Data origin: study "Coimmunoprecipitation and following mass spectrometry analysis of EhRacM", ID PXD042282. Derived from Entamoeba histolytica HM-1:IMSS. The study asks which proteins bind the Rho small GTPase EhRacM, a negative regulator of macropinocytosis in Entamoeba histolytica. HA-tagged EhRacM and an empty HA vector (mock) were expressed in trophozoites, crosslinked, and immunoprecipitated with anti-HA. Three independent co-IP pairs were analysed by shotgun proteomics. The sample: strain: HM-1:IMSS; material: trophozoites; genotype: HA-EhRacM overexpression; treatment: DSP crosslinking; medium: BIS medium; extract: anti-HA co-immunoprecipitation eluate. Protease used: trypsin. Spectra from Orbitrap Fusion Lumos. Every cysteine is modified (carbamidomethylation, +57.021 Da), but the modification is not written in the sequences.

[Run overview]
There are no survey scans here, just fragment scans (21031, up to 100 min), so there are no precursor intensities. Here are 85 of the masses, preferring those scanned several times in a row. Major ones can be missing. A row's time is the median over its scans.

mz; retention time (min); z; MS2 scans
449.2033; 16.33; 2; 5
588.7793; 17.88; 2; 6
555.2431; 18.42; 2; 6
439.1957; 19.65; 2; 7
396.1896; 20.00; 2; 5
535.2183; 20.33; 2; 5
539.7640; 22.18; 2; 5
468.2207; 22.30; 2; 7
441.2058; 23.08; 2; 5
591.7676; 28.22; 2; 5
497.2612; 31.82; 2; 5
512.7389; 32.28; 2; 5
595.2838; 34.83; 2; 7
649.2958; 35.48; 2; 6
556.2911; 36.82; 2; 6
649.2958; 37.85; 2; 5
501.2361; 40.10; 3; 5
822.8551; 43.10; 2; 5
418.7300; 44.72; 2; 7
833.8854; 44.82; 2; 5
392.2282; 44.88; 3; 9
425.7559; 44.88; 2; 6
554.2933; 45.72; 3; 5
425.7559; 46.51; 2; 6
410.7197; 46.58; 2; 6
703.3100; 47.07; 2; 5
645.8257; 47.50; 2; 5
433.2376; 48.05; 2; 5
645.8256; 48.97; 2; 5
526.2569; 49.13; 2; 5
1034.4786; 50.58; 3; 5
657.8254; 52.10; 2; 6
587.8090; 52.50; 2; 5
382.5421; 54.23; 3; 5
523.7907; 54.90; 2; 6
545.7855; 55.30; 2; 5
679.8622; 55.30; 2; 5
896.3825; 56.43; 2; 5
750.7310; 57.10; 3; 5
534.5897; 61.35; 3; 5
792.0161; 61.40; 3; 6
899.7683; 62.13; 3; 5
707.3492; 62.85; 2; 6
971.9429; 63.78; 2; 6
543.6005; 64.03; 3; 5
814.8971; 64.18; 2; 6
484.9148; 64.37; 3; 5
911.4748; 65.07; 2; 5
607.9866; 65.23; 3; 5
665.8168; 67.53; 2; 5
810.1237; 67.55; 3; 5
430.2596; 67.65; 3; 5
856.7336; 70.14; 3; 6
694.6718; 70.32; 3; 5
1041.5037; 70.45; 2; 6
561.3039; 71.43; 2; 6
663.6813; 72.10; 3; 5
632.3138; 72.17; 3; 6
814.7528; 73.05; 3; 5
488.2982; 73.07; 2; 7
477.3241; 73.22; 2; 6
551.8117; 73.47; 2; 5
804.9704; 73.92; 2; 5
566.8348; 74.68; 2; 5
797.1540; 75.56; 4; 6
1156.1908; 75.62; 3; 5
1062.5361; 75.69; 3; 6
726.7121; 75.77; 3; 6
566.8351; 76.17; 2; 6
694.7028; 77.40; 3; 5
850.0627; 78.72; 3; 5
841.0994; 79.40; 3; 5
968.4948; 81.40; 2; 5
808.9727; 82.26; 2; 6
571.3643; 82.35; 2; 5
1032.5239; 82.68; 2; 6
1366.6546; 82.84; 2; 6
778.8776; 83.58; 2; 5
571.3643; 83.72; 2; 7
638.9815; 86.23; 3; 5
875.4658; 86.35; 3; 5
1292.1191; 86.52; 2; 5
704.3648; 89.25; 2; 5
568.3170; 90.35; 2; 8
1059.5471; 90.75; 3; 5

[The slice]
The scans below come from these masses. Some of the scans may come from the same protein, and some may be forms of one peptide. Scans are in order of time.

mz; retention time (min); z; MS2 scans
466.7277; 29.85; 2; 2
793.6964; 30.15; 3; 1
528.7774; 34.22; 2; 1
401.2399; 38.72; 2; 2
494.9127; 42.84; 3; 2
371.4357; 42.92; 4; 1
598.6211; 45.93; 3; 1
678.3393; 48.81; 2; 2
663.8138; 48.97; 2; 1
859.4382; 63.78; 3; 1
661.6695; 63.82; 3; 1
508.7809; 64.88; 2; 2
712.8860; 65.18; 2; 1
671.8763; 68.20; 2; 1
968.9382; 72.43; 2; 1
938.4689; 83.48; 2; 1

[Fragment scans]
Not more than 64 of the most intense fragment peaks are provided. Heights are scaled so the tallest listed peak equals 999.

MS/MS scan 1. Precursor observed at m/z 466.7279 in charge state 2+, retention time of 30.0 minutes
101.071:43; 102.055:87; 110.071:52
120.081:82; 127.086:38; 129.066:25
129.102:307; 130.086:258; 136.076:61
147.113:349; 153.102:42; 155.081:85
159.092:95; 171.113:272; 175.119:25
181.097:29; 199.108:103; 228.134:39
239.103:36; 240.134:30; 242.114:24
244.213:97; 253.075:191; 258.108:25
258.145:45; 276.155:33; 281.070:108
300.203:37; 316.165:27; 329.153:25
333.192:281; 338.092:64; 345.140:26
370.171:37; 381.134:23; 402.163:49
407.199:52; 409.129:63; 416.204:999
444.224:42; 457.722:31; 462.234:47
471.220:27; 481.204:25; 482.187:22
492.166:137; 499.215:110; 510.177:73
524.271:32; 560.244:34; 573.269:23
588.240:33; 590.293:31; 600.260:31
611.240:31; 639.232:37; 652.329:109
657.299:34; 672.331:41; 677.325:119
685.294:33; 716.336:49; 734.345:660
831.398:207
Peak assignments: 147.113 y1, 333.192 y2, 462.234 y3, 590.293 y4, 677.325 y5, 734.345 y6, 831.398 y7, 416.204 y7²⁺, 199.108 b2, 471.220 b5, 600.260 b6, 129.102 y1-H2O, 130.086 y1-NH3, 316.165 y2-NH3, 444.224 y3-H2O, 573.269 y4-NH3, 716.336 y6-H2O, 407.199 y7-H2O²⁺, 181.097 b2-H2O, 171.113 a2, 228.134 a3, 457.722 prec-H2O²⁺, 127.086 int(PG-CO), 155.081 int(PG), 242.114 int(PGS), 258.108 int(QE), 345.140 int(SQE), 370.171 int(PGSQ), 402.163 int(GSQE), 499.215 int(PGSQE), 685.294 int(PGSQEW), 101.071 imm Q, 102.055 imm E, 159.092 imm W
Peptide: TPGSQEWK
Certainty: secure

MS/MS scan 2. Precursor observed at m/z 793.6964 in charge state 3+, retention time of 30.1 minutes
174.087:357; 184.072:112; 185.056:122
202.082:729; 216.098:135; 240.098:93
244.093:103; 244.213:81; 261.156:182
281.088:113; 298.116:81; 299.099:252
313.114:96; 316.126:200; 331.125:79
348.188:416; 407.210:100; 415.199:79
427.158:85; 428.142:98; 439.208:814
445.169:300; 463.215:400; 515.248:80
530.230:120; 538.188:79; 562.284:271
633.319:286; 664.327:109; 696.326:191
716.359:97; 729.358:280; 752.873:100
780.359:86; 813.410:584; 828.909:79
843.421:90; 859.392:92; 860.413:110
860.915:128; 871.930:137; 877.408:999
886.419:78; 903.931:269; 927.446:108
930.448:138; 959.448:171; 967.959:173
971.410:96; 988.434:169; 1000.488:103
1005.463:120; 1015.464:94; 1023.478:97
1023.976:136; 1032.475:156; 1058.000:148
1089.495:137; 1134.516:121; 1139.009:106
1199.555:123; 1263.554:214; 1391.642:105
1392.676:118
Peak assignments: 261.156 y2, 348.188 y3, 463.215 y4, 562.284 y5, 633.319 y6, 780.359 y7, 877.408 y8, 439.208 y8²⁺, 1005.463 y9, 1134.516 y10, 1263.554 y11, 1391.642 y12, 696.326 y12²⁺, 752.873 y13²⁺, 860.413 y15²⁺, 903.931 y16²⁺, 967.959 y17²⁺, 1032.475 y18²⁺, 1089.495 y19²⁺, 202.082 b2, 316.126 b3, 445.169 b4, 988.434 b9, 716.359 y7-CH4SO, 813.410 y8-CH4SO, 859.392 y8-H2O, 407.210 y8-CH4SO²⁺, 1199.555 y11-CH4SO, 664.327 y12-CH4SO²⁺, 871.930 y16-CH4SO²⁺, 959.448 y17-NH3²⁺, 1000.488 y18-CH4SO²⁺, 1023.478 y18-H2O²⁺, 1023.976 y18-NH3²⁺, 184.072 b2-H2O, 185.056 b2-NH3, 298.116 b3-H2O, 299.099 b3-NH3, 427.158 b4-H2O, 428.142 b4-NH3, 971.410 b9-NH3, 174.087 a2, 216.098 int(QS), 244.093 int(NE), 313.114 int(SNE-H2O), 331.125 int(SNE), 415.199 int(PM(+15.99)AV), 515.248 int(KEEQ), 530.230 int(PM(+15.99)AVD), 860.915 y15²⁺+i
Peptide: NSNEQSSQIKEEQPM(+15.99)AVDSNK
Certainty: secure

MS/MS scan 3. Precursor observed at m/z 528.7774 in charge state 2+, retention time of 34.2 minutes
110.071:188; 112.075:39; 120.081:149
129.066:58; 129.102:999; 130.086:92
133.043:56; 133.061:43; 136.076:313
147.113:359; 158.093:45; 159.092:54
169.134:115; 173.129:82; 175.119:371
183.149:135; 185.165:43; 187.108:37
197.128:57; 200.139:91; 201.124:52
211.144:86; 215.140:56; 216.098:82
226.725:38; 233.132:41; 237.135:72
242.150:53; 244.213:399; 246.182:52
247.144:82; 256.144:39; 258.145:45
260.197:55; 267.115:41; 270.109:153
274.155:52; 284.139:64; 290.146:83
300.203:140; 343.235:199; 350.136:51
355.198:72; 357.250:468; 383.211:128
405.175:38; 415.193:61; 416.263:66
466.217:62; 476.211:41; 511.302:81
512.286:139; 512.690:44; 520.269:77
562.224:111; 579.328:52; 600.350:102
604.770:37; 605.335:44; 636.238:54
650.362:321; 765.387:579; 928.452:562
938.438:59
Peak assignments: 175.119 y1, 416.263 y3, 579.328 y4, 650.362 y5, 765.387 y6, 928.452 y7, 158.093 y1-NH3, 274.155 b2-H2O, 520.269 prec-NH3²⁺, 350.136 int(YDA), 136.076 imm Y
Peptide: KYDAYLQR
Certainty: secure

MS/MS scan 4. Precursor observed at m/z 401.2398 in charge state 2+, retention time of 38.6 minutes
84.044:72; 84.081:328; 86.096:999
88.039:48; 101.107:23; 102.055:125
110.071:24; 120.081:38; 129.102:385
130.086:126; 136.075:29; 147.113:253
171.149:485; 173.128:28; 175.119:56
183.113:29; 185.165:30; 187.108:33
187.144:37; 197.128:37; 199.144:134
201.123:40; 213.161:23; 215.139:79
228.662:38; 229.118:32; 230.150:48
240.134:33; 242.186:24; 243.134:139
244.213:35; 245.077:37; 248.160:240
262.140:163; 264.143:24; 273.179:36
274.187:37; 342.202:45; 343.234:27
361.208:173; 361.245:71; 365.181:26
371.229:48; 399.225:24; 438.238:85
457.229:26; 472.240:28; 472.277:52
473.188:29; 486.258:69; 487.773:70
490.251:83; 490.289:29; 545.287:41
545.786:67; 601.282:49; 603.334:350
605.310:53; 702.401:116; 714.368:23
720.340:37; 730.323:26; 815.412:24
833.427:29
Peak assignments: 147.113 y1, 262.140 y2, 361.208 y3, 490.251 y4, 603.334 y5, 702.401 y6, 199.144 b2, 129.102 y1-H2O, 130.086 y1-NH3, 472.240 y4-H2O, 171.149 a2, 185.165 int(VL-CO), 201.123 int(EV-CO), 213.161 int(VL), 215.139 int(LE-CO), 229.118 int(EV), 243.134 int(LE), 342.202 int(VLE), 457.229 int(LEVD), 84.044 imm E-H2O, 84.081 imm K-NH3, 86.096 imm L/I, 88.039 imm D, 101.107 imm K, 102.055 imm E
Peptide: VVLEVDK
Certainty: secure
Another precursor seems to contribute: IKELDDEITK (3+), giving 242.186 b2, 248.160 y2, 361.245 y3, 371.229 b3, 490.289 y4, 605.310 y5, 714.368 b6, 720.340 y6, 833.427 y7

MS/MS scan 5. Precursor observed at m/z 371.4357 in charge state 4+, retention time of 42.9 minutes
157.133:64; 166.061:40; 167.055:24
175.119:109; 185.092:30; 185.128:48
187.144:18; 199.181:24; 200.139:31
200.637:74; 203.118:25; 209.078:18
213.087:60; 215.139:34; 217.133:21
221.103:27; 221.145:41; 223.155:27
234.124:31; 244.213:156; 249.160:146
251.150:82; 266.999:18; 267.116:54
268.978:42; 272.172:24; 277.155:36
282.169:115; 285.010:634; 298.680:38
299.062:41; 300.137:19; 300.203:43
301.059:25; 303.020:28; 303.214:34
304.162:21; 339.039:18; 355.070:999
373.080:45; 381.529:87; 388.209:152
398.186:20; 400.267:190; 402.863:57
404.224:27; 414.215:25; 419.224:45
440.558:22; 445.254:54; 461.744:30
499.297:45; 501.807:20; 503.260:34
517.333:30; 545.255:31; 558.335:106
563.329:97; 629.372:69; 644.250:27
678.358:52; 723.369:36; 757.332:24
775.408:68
Peak assignments: 175.119 y1, 303.214 y2, 400.267 y3, 200.637 y3²⁺, 563.329 y4, 282.169 y4²⁺, 678.358 y5, 775.408 y6, 388.209 y6²⁺, 461.744 y7²⁺, 402.863 y9³⁺, 440.558 y10³⁺, 277.155 b2, 414.215 b3, 249.160 a2, 398.186 int(LHM(+15.99)), 545.255 int(LHM(+15.99)F)
Peptide: YLHM(+15.99)FPDYPKR
Certainty: secure

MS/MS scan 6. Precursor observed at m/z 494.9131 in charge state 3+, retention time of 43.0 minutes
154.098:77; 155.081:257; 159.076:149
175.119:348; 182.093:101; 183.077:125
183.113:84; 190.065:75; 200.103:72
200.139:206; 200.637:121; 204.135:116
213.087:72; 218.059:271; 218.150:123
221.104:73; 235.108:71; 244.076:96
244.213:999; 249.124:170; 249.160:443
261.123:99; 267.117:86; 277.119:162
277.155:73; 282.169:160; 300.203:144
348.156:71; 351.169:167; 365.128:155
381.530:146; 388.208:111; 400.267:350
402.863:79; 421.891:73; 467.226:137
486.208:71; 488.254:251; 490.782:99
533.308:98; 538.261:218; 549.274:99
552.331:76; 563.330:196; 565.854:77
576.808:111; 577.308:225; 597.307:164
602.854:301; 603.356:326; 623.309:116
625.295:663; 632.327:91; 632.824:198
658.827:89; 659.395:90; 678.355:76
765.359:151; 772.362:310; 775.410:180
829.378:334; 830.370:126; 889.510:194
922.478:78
The same neutral mass as scan 5, at another charge and at about the same time. Recurring here: that scan's y3, y3²⁺, y4, y4²⁺, y5, y6, y6²⁺ and y9³⁺.
Peak assignments: 175.119 y1, 400.267 y3, 200.637 y3²⁺, 563.330 y4, 282.169 y4²⁺, 678.355 y5, 775.410 y6, 388.208 y6²⁺, 922.478 y7, 402.863 y9³⁺, 277.155 b2, 249.160 a2
Peptide: YLHM(+15.99)FPDYPKR
Certainty: secure

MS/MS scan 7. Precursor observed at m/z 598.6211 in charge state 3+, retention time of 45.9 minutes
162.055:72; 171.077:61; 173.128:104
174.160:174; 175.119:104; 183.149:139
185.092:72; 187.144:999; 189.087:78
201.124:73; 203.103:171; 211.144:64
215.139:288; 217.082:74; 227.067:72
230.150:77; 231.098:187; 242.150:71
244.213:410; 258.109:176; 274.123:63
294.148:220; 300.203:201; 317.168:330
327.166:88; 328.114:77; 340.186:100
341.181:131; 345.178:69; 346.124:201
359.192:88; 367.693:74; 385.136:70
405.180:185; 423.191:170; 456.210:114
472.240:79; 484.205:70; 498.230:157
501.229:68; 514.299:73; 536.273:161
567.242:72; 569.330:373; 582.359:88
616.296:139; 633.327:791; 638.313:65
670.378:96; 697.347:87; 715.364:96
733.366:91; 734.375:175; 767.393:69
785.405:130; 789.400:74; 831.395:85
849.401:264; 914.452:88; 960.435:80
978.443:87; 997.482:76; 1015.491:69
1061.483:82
Peak assignments: 294.148 y2, 423.191 y3, 536.273 y4, 633.327 y5, 317.168 y5²⁺, 734.375 y6, 367.693 y6²⁺, 849.401 y7, 978.443 y8, 215.139 b2, 472.240 b4, 616.296 b6, 715.364 b7, 230.150 y2-CH4SO, 359.192 y3-CH4SO, 405.180 y3-H2O, 569.330 y5-CH4SO, 670.378 y6-CH4SO, 785.405 y7-CH4SO, 831.395 y7-H2O, 914.452 y8-CH4SO, 960.435 y8-H2O, 1015.491 y9-CH4SO, 1061.483 y9-H2O, 697.347 b7-H2O, 187.144 a2, 173.128 int(VT-CO), 183.149 int(PI-CO), 189.087 int(ES-CO), 201.124 int(VT), 203.103 int(TE-CO), 211.144 int(PI), 217.082 int(ES), 231.098 int(TE), 242.150 int(LQ), 258.109 int(QE), 328.114 int(TED-H2O), 340.186 int(PIE), 345.178 int(SGVT), 346.124 int(TED)
Peptide: TLQESGVTEDTPIEM(+15.99)K
Certainty: secure

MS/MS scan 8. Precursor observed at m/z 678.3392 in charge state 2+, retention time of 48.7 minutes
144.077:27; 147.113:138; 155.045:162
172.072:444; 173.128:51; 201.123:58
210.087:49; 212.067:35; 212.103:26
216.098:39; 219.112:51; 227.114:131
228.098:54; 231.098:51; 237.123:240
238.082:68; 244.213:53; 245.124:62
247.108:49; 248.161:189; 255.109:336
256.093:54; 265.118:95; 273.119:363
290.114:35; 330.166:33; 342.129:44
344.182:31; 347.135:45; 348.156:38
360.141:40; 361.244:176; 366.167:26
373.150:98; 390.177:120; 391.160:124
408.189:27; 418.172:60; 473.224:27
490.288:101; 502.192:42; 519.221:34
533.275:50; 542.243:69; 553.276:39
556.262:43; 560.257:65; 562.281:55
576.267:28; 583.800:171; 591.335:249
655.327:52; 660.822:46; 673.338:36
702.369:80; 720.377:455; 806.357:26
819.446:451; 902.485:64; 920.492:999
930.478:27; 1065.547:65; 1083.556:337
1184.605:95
Peak assignments: 147.113 y1, 248.161 y2, 361.244 y3, 490.288 y4, 591.335 y5, 720.377 y6, 819.446 y7, 920.492 y8, 1083.556 y9, 1184.605 y10, 172.072 b2, 273.119 b3, 702.369 y6-H2O, 902.485 y8-H2O, 1065.547 y9-H2O, 533.275 y9-H2O²⁺, 583.800 y10-H2O²⁺, 155.045 b2-NH3, 255.109 b3-H2O, 256.093 b3-NH3, 418.172 b4-H2O, 519.221 b5-H2O, 144.077 a2, 245.124 a3, 173.128 int(TV-CO), 201.123 int(TV), 216.098 int(NT), 231.098 int(ET), 237.123 int(TY-CO), 247.108 int(TY-H2O), 265.118 int(TY), 330.166 int(TVE), 342.129 int(ETE-H2O), 344.182 int(TEL), 348.156 int(TYT-H2O), 360.141 int(ETE), 366.167 int(TYT), 473.224 int(ETEL)
Peptide: GNTYTVETELTK
Certainty: secure

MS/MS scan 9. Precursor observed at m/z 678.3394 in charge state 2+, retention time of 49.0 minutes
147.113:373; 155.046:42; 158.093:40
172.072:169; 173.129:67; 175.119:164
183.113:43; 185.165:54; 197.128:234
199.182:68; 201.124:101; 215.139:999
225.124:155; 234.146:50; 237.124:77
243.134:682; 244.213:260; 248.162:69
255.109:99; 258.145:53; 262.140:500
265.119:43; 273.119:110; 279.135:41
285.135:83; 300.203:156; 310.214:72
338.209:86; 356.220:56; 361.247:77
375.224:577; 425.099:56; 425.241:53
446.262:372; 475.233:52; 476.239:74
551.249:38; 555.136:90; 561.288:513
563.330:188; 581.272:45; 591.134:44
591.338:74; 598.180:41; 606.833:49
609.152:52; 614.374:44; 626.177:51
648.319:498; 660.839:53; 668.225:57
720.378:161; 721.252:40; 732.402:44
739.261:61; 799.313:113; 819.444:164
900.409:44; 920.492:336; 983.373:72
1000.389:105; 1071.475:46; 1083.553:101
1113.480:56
The same precursor as scan 8 and at about the same time. Recurring here: scan 8's y1, y2, y3, y5, y6, y7, y8 and y9.
Peak assignments: 147.113 y1, 248.162 y2, 361.247 y3, 591.338 y5, 720.378 y6, 819.444 y7, 920.492 y8, 1083.553 y9, 172.072 b2, 273.119 b3, 155.046 b2-NH3, 255.109 b3-H2O
Peptide: GNTYTVETELTK
Certainty: secure

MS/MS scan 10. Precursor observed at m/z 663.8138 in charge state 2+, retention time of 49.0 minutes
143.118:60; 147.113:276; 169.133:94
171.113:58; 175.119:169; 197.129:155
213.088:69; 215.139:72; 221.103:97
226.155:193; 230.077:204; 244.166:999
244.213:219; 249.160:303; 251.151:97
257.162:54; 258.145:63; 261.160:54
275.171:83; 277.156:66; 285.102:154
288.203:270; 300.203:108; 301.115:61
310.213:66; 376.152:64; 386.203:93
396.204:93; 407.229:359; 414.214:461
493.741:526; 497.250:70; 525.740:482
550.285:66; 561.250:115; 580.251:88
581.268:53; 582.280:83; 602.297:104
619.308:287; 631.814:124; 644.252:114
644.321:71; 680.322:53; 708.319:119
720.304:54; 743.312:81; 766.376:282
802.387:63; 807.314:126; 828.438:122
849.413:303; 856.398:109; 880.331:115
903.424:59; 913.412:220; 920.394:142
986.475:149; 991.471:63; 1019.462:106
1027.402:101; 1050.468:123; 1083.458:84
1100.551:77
Against scan 5, the neutral mass is about 156.10 Da lighter. Shared peaks include that scan's b2 and b3. Moved by the same mass: scan 5's y2 to 147.113 (y1 here), y3 to 244.166 (y2 here), y4 to 407.229 (y3 here), y6 to 619.308 (y5 here).
Peak assignments: 147.113 y1, 244.166 y2, 407.229 y3, 619.308 y5, 766.376 y6, 913.412 y7, 1050.468 y8, 525.740 y8²⁺, 582.280 y9²⁺, 277.156 b2, 414.214 b3, 561.250 b4, 708.319 b5, 920.394 b7, 1083.458 b8, 226.155 y2-H2O, 849.413 y7-CH4SO, 986.475 y8-CH4SO, 493.741 y8-CH4SO²⁺, 550.285 y9-CH4SO²⁺, 396.204 b3-H2O, 497.250 b4-CH4SO, 644.321 b5-CH4SO, 856.398 b7-CH4SO, 1019.462 b8-CH4SO, 249.160 a2, 680.322 a5, 631.814 prec-CH4SO²⁺, 213.088 int(PD), 251.151 int(LH), 285.102 int(HM(+15.99)), 376.152 int(PDY)
Peptide: YLHM(+15.99)FPDYPK
Certainty: secure

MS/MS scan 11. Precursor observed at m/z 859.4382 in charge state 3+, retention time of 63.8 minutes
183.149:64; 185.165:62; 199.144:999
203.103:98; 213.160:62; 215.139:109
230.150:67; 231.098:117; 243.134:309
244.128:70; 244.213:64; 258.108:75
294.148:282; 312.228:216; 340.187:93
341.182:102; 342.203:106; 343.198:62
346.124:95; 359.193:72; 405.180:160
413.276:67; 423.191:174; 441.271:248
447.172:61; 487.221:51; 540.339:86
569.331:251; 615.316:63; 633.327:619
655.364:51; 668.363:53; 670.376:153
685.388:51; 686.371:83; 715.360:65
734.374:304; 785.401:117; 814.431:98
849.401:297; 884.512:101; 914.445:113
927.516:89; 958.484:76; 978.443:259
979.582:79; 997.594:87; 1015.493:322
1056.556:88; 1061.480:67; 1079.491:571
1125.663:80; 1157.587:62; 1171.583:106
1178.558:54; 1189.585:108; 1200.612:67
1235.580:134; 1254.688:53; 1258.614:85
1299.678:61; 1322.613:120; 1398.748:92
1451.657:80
Compared with scan 7, this peptide measures about 782.45 Da heavier. Shared peaks include that scan's y2, y3, y5, y6, y7 and y8. Shifted by that mass: that scan's b2 to 997.594 (b9 here), b4 to 1254.688 (b11 here), b6 to 1398.748 (b13 here).
Peak assignments: 294.148 y2, 423.191 y3, 633.327 y5, 734.374 y6, 849.401 y7, 978.443 y8, 1079.491 y9, 1178.558 y10, 1235.580 y11, 1322.613 y12, 1451.657 y13, 1189.585 y21²⁺, 199.144 b2, 312.228 b3, 441.271 b4, 540.339 b5, 655.364 b6, 884.512 b8, 997.594 b9, 1254.688 b11, 1398.748 b13, 230.150 y2-CH4SO, 359.193 y3-CH4SO, 405.180 y3-H2O, 569.331 y5-CH4SO, 615.316 y5-H2O, 670.376 y6-CH4SO, 785.401 y7-CH4SO, 914.445 y8-CH4SO, 1015.493 y9-CH4SO, 1061.480 y9-H2O, 1171.583 y11-CH4SO, 1258.614 y12-CH4SO, 1157.587 y21-CH4SO²⁺, 979.582 b9-H2O, 413.276 a4, 185.165 int(VL-CO), 203.103 int(TE-CO), 213.160 int(VL), 215.139 int(TL), 231.098 int(TE), 243.134 int(LE), 244.128 int(DK), 258.108 int(QE), 340.187 int(PIE), 342.203 int(VLE), 343.198 int(VDK), 346.124 int(TED), 447.172 int(TEDT), 487.221 int(PIEM(+15.99))
Peptide: VVLEVDKTLQESGVTEDTPIEM(+15.99)K
Certainty: secure

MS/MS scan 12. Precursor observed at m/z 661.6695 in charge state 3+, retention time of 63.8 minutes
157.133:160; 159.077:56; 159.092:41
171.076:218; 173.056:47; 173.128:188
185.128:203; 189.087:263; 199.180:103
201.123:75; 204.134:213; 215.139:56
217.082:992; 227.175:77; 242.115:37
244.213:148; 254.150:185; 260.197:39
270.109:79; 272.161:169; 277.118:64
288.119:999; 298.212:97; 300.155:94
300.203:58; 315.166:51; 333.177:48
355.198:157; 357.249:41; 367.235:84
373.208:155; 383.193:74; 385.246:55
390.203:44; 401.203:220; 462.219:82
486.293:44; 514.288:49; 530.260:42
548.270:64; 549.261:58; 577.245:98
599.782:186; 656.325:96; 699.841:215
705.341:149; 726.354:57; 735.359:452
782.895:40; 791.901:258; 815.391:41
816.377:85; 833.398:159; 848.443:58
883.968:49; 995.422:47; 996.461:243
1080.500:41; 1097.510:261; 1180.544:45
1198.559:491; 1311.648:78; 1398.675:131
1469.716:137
Peak assignments: 204.134 y2, 333.177 y3, 462.219 y4, 577.245 y5, 705.341 y6, 833.398 y7, 996.461 y8, 1097.510 y9, 549.261 y9²⁺, 1198.559 y10, 599.782 y10²⁺, 1311.648 y11, 656.325 y11²⁺, 1398.675 y12, 699.841 y12²⁺, 1469.716 y13, 735.359 y13²⁺, 791.901 y14²⁺, 848.443 y15²⁺, 883.968 y16²⁺, 217.082 b2, 288.119 b3, 401.203 b4, 514.288 b5, 315.166 y3-H2O, 815.391 y7-H2O, 816.377 y7-NH3, 1180.544 y10-H2O, 726.354 y13-H2O²⁺, 782.895 y14-H2O²⁺, 270.109 b3-H2O, 383.193 b4-H2O, 189.087 a2, 373.208 a4, 486.293 a5, 157.133 int(AL-CO), 159.077 int(AS), 173.128 int(SI-CO), 185.128 int(AL), 199.180 int(LI-CO), 201.123 int(SI), 215.139 int(IT), 227.175 int(LI), 254.150 int(IAS-H2O), 272.161 int(IAS), 298.212 int(ALI), 300.155 int(DAL), 385.246 int(LIAS)
Peptide: TDALIASITTYQKDEEGK
Certainty: secure

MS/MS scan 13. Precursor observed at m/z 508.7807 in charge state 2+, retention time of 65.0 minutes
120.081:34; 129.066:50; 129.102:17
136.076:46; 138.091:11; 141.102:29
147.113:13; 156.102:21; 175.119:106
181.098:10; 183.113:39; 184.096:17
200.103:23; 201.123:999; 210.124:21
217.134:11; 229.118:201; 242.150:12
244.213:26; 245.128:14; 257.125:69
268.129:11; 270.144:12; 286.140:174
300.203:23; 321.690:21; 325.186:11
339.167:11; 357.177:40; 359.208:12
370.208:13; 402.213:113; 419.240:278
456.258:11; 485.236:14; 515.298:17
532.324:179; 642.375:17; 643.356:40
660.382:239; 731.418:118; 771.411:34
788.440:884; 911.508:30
Peak assignments: 175.119 y1, 419.240 y3, 532.324 y4, 660.382 y5, 731.418 y6, 788.440 y7, 229.118 b2, 286.140 b3, 357.177 b4, 485.236 b5, 402.213 y3-NH3, 515.298 y4-NH3, 643.356 y5-NH3, 771.411 y7-NH3, 268.129 b3-H2O, 339.167 b4-H2O, 201.123 a2, 129.066 int(GA), 200.103 int(AQ), 217.134 int(PF-CO), 242.150 int(QL), 245.128 int(PF), 257.125 int(GAQ), 370.208 int(LGAQ), 120.081 imm F
Peptide: DLGAQLPFR
Certainty: secure

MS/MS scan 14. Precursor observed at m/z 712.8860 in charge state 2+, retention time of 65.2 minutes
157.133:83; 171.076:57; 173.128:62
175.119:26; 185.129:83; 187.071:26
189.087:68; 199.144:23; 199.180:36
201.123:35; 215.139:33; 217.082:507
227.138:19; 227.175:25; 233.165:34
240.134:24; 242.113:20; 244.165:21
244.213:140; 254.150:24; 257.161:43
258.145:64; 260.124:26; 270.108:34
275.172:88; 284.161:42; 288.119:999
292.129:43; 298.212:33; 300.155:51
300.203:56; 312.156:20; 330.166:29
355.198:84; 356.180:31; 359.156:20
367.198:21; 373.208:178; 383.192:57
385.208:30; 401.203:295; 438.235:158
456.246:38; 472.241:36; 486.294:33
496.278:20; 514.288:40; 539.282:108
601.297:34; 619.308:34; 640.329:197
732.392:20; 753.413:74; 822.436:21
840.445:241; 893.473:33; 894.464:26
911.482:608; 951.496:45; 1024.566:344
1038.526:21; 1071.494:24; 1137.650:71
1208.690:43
Relative to scan 12, this peptide measures about 558.23 Da lighter. Recurring here: scan 12's b2, b3, b4 and b5. Moved by the same mass: that scan's y7 to 275.172 (y2 here), y8 to 438.235 (y3 here), y9 to 539.282 (y4 here), y10 to 640.329 (y5 here), y11 to 753.413 (y6 here).
Peak assignments: 275.172 y2, 438.235 y3, 539.282 y4, 640.329 y5, 753.413 y6, 840.445 y7, 911.482 y8, 456.246 y8²⁺, 1024.566 y9, 1137.650 y10, 1208.690 y11, 217.082 b2, 288.119 b3, 401.203 b4, 514.288 b5, 257.161 y2-H2O, 258.145 y2-NH3, 822.436 y7-H2O, 893.473 y8-H2O, 894.464 y8-NH3, 270.108 b3-H2O, 383.192 b4-H2O, 496.278 b5-H2O, 189.087 a2, 260.124 a3, 373.208 a4, 486.294 a5, 157.133 int(AL-CO), 173.128 int(SI-CO), 185.129 int(AL), 187.071 int(DA), 199.180 int(LI-CO), 201.123 int(SI), 215.139 int(IT), 227.175 int(LI), 292.129 int(YQ), 298.212 int(ALI), 300.155 int(DAL)
Peptide: TDALIASITTYQK
Certainty: secure

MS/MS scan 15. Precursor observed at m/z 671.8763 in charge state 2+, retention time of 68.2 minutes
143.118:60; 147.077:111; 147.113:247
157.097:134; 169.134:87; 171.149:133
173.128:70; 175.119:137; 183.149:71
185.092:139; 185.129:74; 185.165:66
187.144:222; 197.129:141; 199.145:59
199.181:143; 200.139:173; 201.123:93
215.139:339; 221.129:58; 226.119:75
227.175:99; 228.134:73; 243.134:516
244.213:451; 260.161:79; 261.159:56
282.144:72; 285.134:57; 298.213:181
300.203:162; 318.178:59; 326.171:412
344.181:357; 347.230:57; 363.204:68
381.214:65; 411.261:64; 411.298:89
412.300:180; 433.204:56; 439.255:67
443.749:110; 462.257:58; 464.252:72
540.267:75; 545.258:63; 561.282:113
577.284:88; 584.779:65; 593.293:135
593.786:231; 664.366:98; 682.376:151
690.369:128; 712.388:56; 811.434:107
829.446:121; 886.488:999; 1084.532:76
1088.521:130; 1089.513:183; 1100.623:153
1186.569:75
Peak assignments: 147.113 y1, 347.230 y3, 462.257 y4, 577.284 y5, 690.369 y6, 886.488 y8, 443.749 y8²⁺, 1100.623 y10, 243.134 b2, 344.181 b3, 326.171 b3-H2O, 439.255 b4-H2O, 215.139 a2, 411.261 int(TIPV), 540.267 int(PVIDD)
Peptide: IETIPVIDDSLK
Certainty: secure

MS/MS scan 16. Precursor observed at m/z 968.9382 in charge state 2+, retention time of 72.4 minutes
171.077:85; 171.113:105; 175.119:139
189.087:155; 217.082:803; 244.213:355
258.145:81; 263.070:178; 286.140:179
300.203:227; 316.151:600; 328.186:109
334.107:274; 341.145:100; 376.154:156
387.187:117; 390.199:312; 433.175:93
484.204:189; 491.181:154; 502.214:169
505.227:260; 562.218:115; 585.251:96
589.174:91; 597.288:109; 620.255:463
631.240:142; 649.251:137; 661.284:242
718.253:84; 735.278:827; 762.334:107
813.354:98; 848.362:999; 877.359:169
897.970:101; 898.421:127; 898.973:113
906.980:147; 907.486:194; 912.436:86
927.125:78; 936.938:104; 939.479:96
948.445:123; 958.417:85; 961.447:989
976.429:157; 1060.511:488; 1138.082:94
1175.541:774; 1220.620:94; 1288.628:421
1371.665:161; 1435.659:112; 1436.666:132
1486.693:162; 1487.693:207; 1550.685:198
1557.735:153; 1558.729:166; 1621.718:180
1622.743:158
Peak assignments: 390.199 y3, 505.227 y4, 620.255 y5, 735.278 y6, 848.362 y7, 961.447 y8, 1060.511 y9, 1175.541 y10, 1288.628 y11, 1435.659 y12, 1550.685 y13, 1621.718 y14, 217.082 b2, 316.151 b3, 387.187 b4, 502.214 b5, 649.251 b6, 762.334 b7, 877.359 b8, 976.429 b9, 258.145 y2-H2O, 718.253 y6-NH3, 1371.665 y12-CH4SO, 1486.693 y13-CH4SO, 1557.735 y14-CH4SO, 484.204 b5-H2O, 585.251 b6-CH4SO, 631.240 b6-H2O, 912.436 b9-CH4SO, 958.417 b9-H2O, 189.087 a2, 936.938 prec-CH4SO²⁺, 171.113 int(VA), 263.070 int(DM(+15.99)), 286.140 int(DVA), 328.186 int(LDV), 334.107 int(ADM(+15.99)), 376.154 int(DM(+15.99)L), 433.175 int(VADM(+15.99)), 491.181 int(DM(+15.99)LD), 1436.666 y12+i, 1487.693 y13-CH4SO+i, 1558.729 y14-CH4SO+i
Peptide: TDVADM(+15.99)LDVIIDDDNEK
Certainty: secure

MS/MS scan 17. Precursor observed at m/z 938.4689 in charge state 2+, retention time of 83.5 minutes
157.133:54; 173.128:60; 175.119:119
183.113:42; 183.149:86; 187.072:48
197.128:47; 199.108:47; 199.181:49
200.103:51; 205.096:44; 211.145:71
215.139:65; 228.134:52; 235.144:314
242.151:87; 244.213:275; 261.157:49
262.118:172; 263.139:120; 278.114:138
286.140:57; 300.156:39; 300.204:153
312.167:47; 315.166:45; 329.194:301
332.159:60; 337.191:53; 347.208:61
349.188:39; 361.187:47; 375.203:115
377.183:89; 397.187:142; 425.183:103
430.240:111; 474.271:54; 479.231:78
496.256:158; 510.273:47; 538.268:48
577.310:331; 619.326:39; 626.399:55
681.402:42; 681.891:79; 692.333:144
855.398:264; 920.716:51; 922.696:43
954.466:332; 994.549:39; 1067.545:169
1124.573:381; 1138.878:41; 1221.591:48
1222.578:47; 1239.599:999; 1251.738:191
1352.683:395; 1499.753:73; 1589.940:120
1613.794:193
Peak assignments: 175.119 y1, 329.194 y3, 430.240 y4, 577.310 y5, 692.333 y6, 855.398 y7, 954.466 y8, 1067.545 y9, 1124.573 y10, 263.139 b2, 377.183 b4, 312.167 y3-NH3, 1221.591 y11-NH3, 619.326 b6-H2O, 235.144 a2, 349.188 a4, 262.118 int(GGF), 278.114 int(YGG), 375.203 int(FLN), 425.183 int(YGGF)
Peptide: VYGGFLNGIVYDFTPGR as its M+1 isotope
Certainty: probable

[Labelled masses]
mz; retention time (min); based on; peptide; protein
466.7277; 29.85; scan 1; TPGSQEWK; Steroid 5-alpha reductase, putative (C4M2S8)
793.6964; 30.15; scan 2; NSNEQSSQIKEEQPM(+15.99)AVDSNK; Glycerophosphocholine acyltransferase 1 (C4LTW5)
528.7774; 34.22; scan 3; KYDAYLQR; Glycerophosphocholine acyltransferase 1 (C4LTW5)
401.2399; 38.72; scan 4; VVLEVDK; Steroid 5-alpha reductase, putative (C4M2S8)
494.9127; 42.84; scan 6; YLHM(+15.99)FPDYPKR; Steroid 5-alpha reductase, putative (C4M2S8)
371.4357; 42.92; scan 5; YLHM(+15.99)FPDYPKR; Steroid 5-alpha reductase, putative (C4M2S8)
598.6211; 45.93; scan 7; TLQESGVTEDTPIEM(+15.99)K; Steroid 5-alpha reductase, putative (C4M2S8)
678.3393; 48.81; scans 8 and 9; GNTYTVETELTK; Steroid 5-alpha reductase, putative (C4M2S8)
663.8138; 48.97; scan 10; YLHM(+15.99)FPDYPK; Steroid 5-alpha reductase, putative (C4M2S8)
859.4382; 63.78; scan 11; VVLEVDKTLQESGVTEDTPIEM(+15.99)K; Steroid 5-alpha reductase, putative (C4M2S8)
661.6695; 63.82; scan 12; TDALIASITTYQKDEEGK; Uncharacterized protein (C4LU41)
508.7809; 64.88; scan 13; DLGAQLPFR; Steroid 5-alpha reductase, putative (C4M2S8)
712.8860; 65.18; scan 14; TDALIASITTYQK; Uncharacterized protein (C4LU41)
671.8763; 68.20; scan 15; IETIPVIDDSLK; Glycerophosphocholine acyltransferase 1 (C4LTW5)
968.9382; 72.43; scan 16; TDVADM(+15.99)LDVIIDDDNEK; Uncharacterized protein (C4LU41)
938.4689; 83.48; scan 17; VYGGFLNGIVYDFTPGR as its M+1 isotope; ethanolamine kinase (C4LT28)

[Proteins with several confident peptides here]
- Scans 1, 4, 5, 6, 7, 8, 9, 10, 11 and 13: 8 peptides of Steroid 5-alpha reductase, putative (EHI_076870, C4M2S8). These scans cover residues 8-19, 50-81, 203-210 and 267-277 of its 285 residues.
- Scans 2, 3 and 15: 3 peptides of Glycerophosphocholine acyltransferase 1 (EHI_050950, C4LTW5). These scans cover residues 23-43, 46-57 and 327-334 of its 345 residues.
- Scans 12, 14 and 16: 3 peptides of Uncharacterized protein (EHI_068500, C4LU41). These scans cover residues 68-84 and 141-158 of its 213 residues.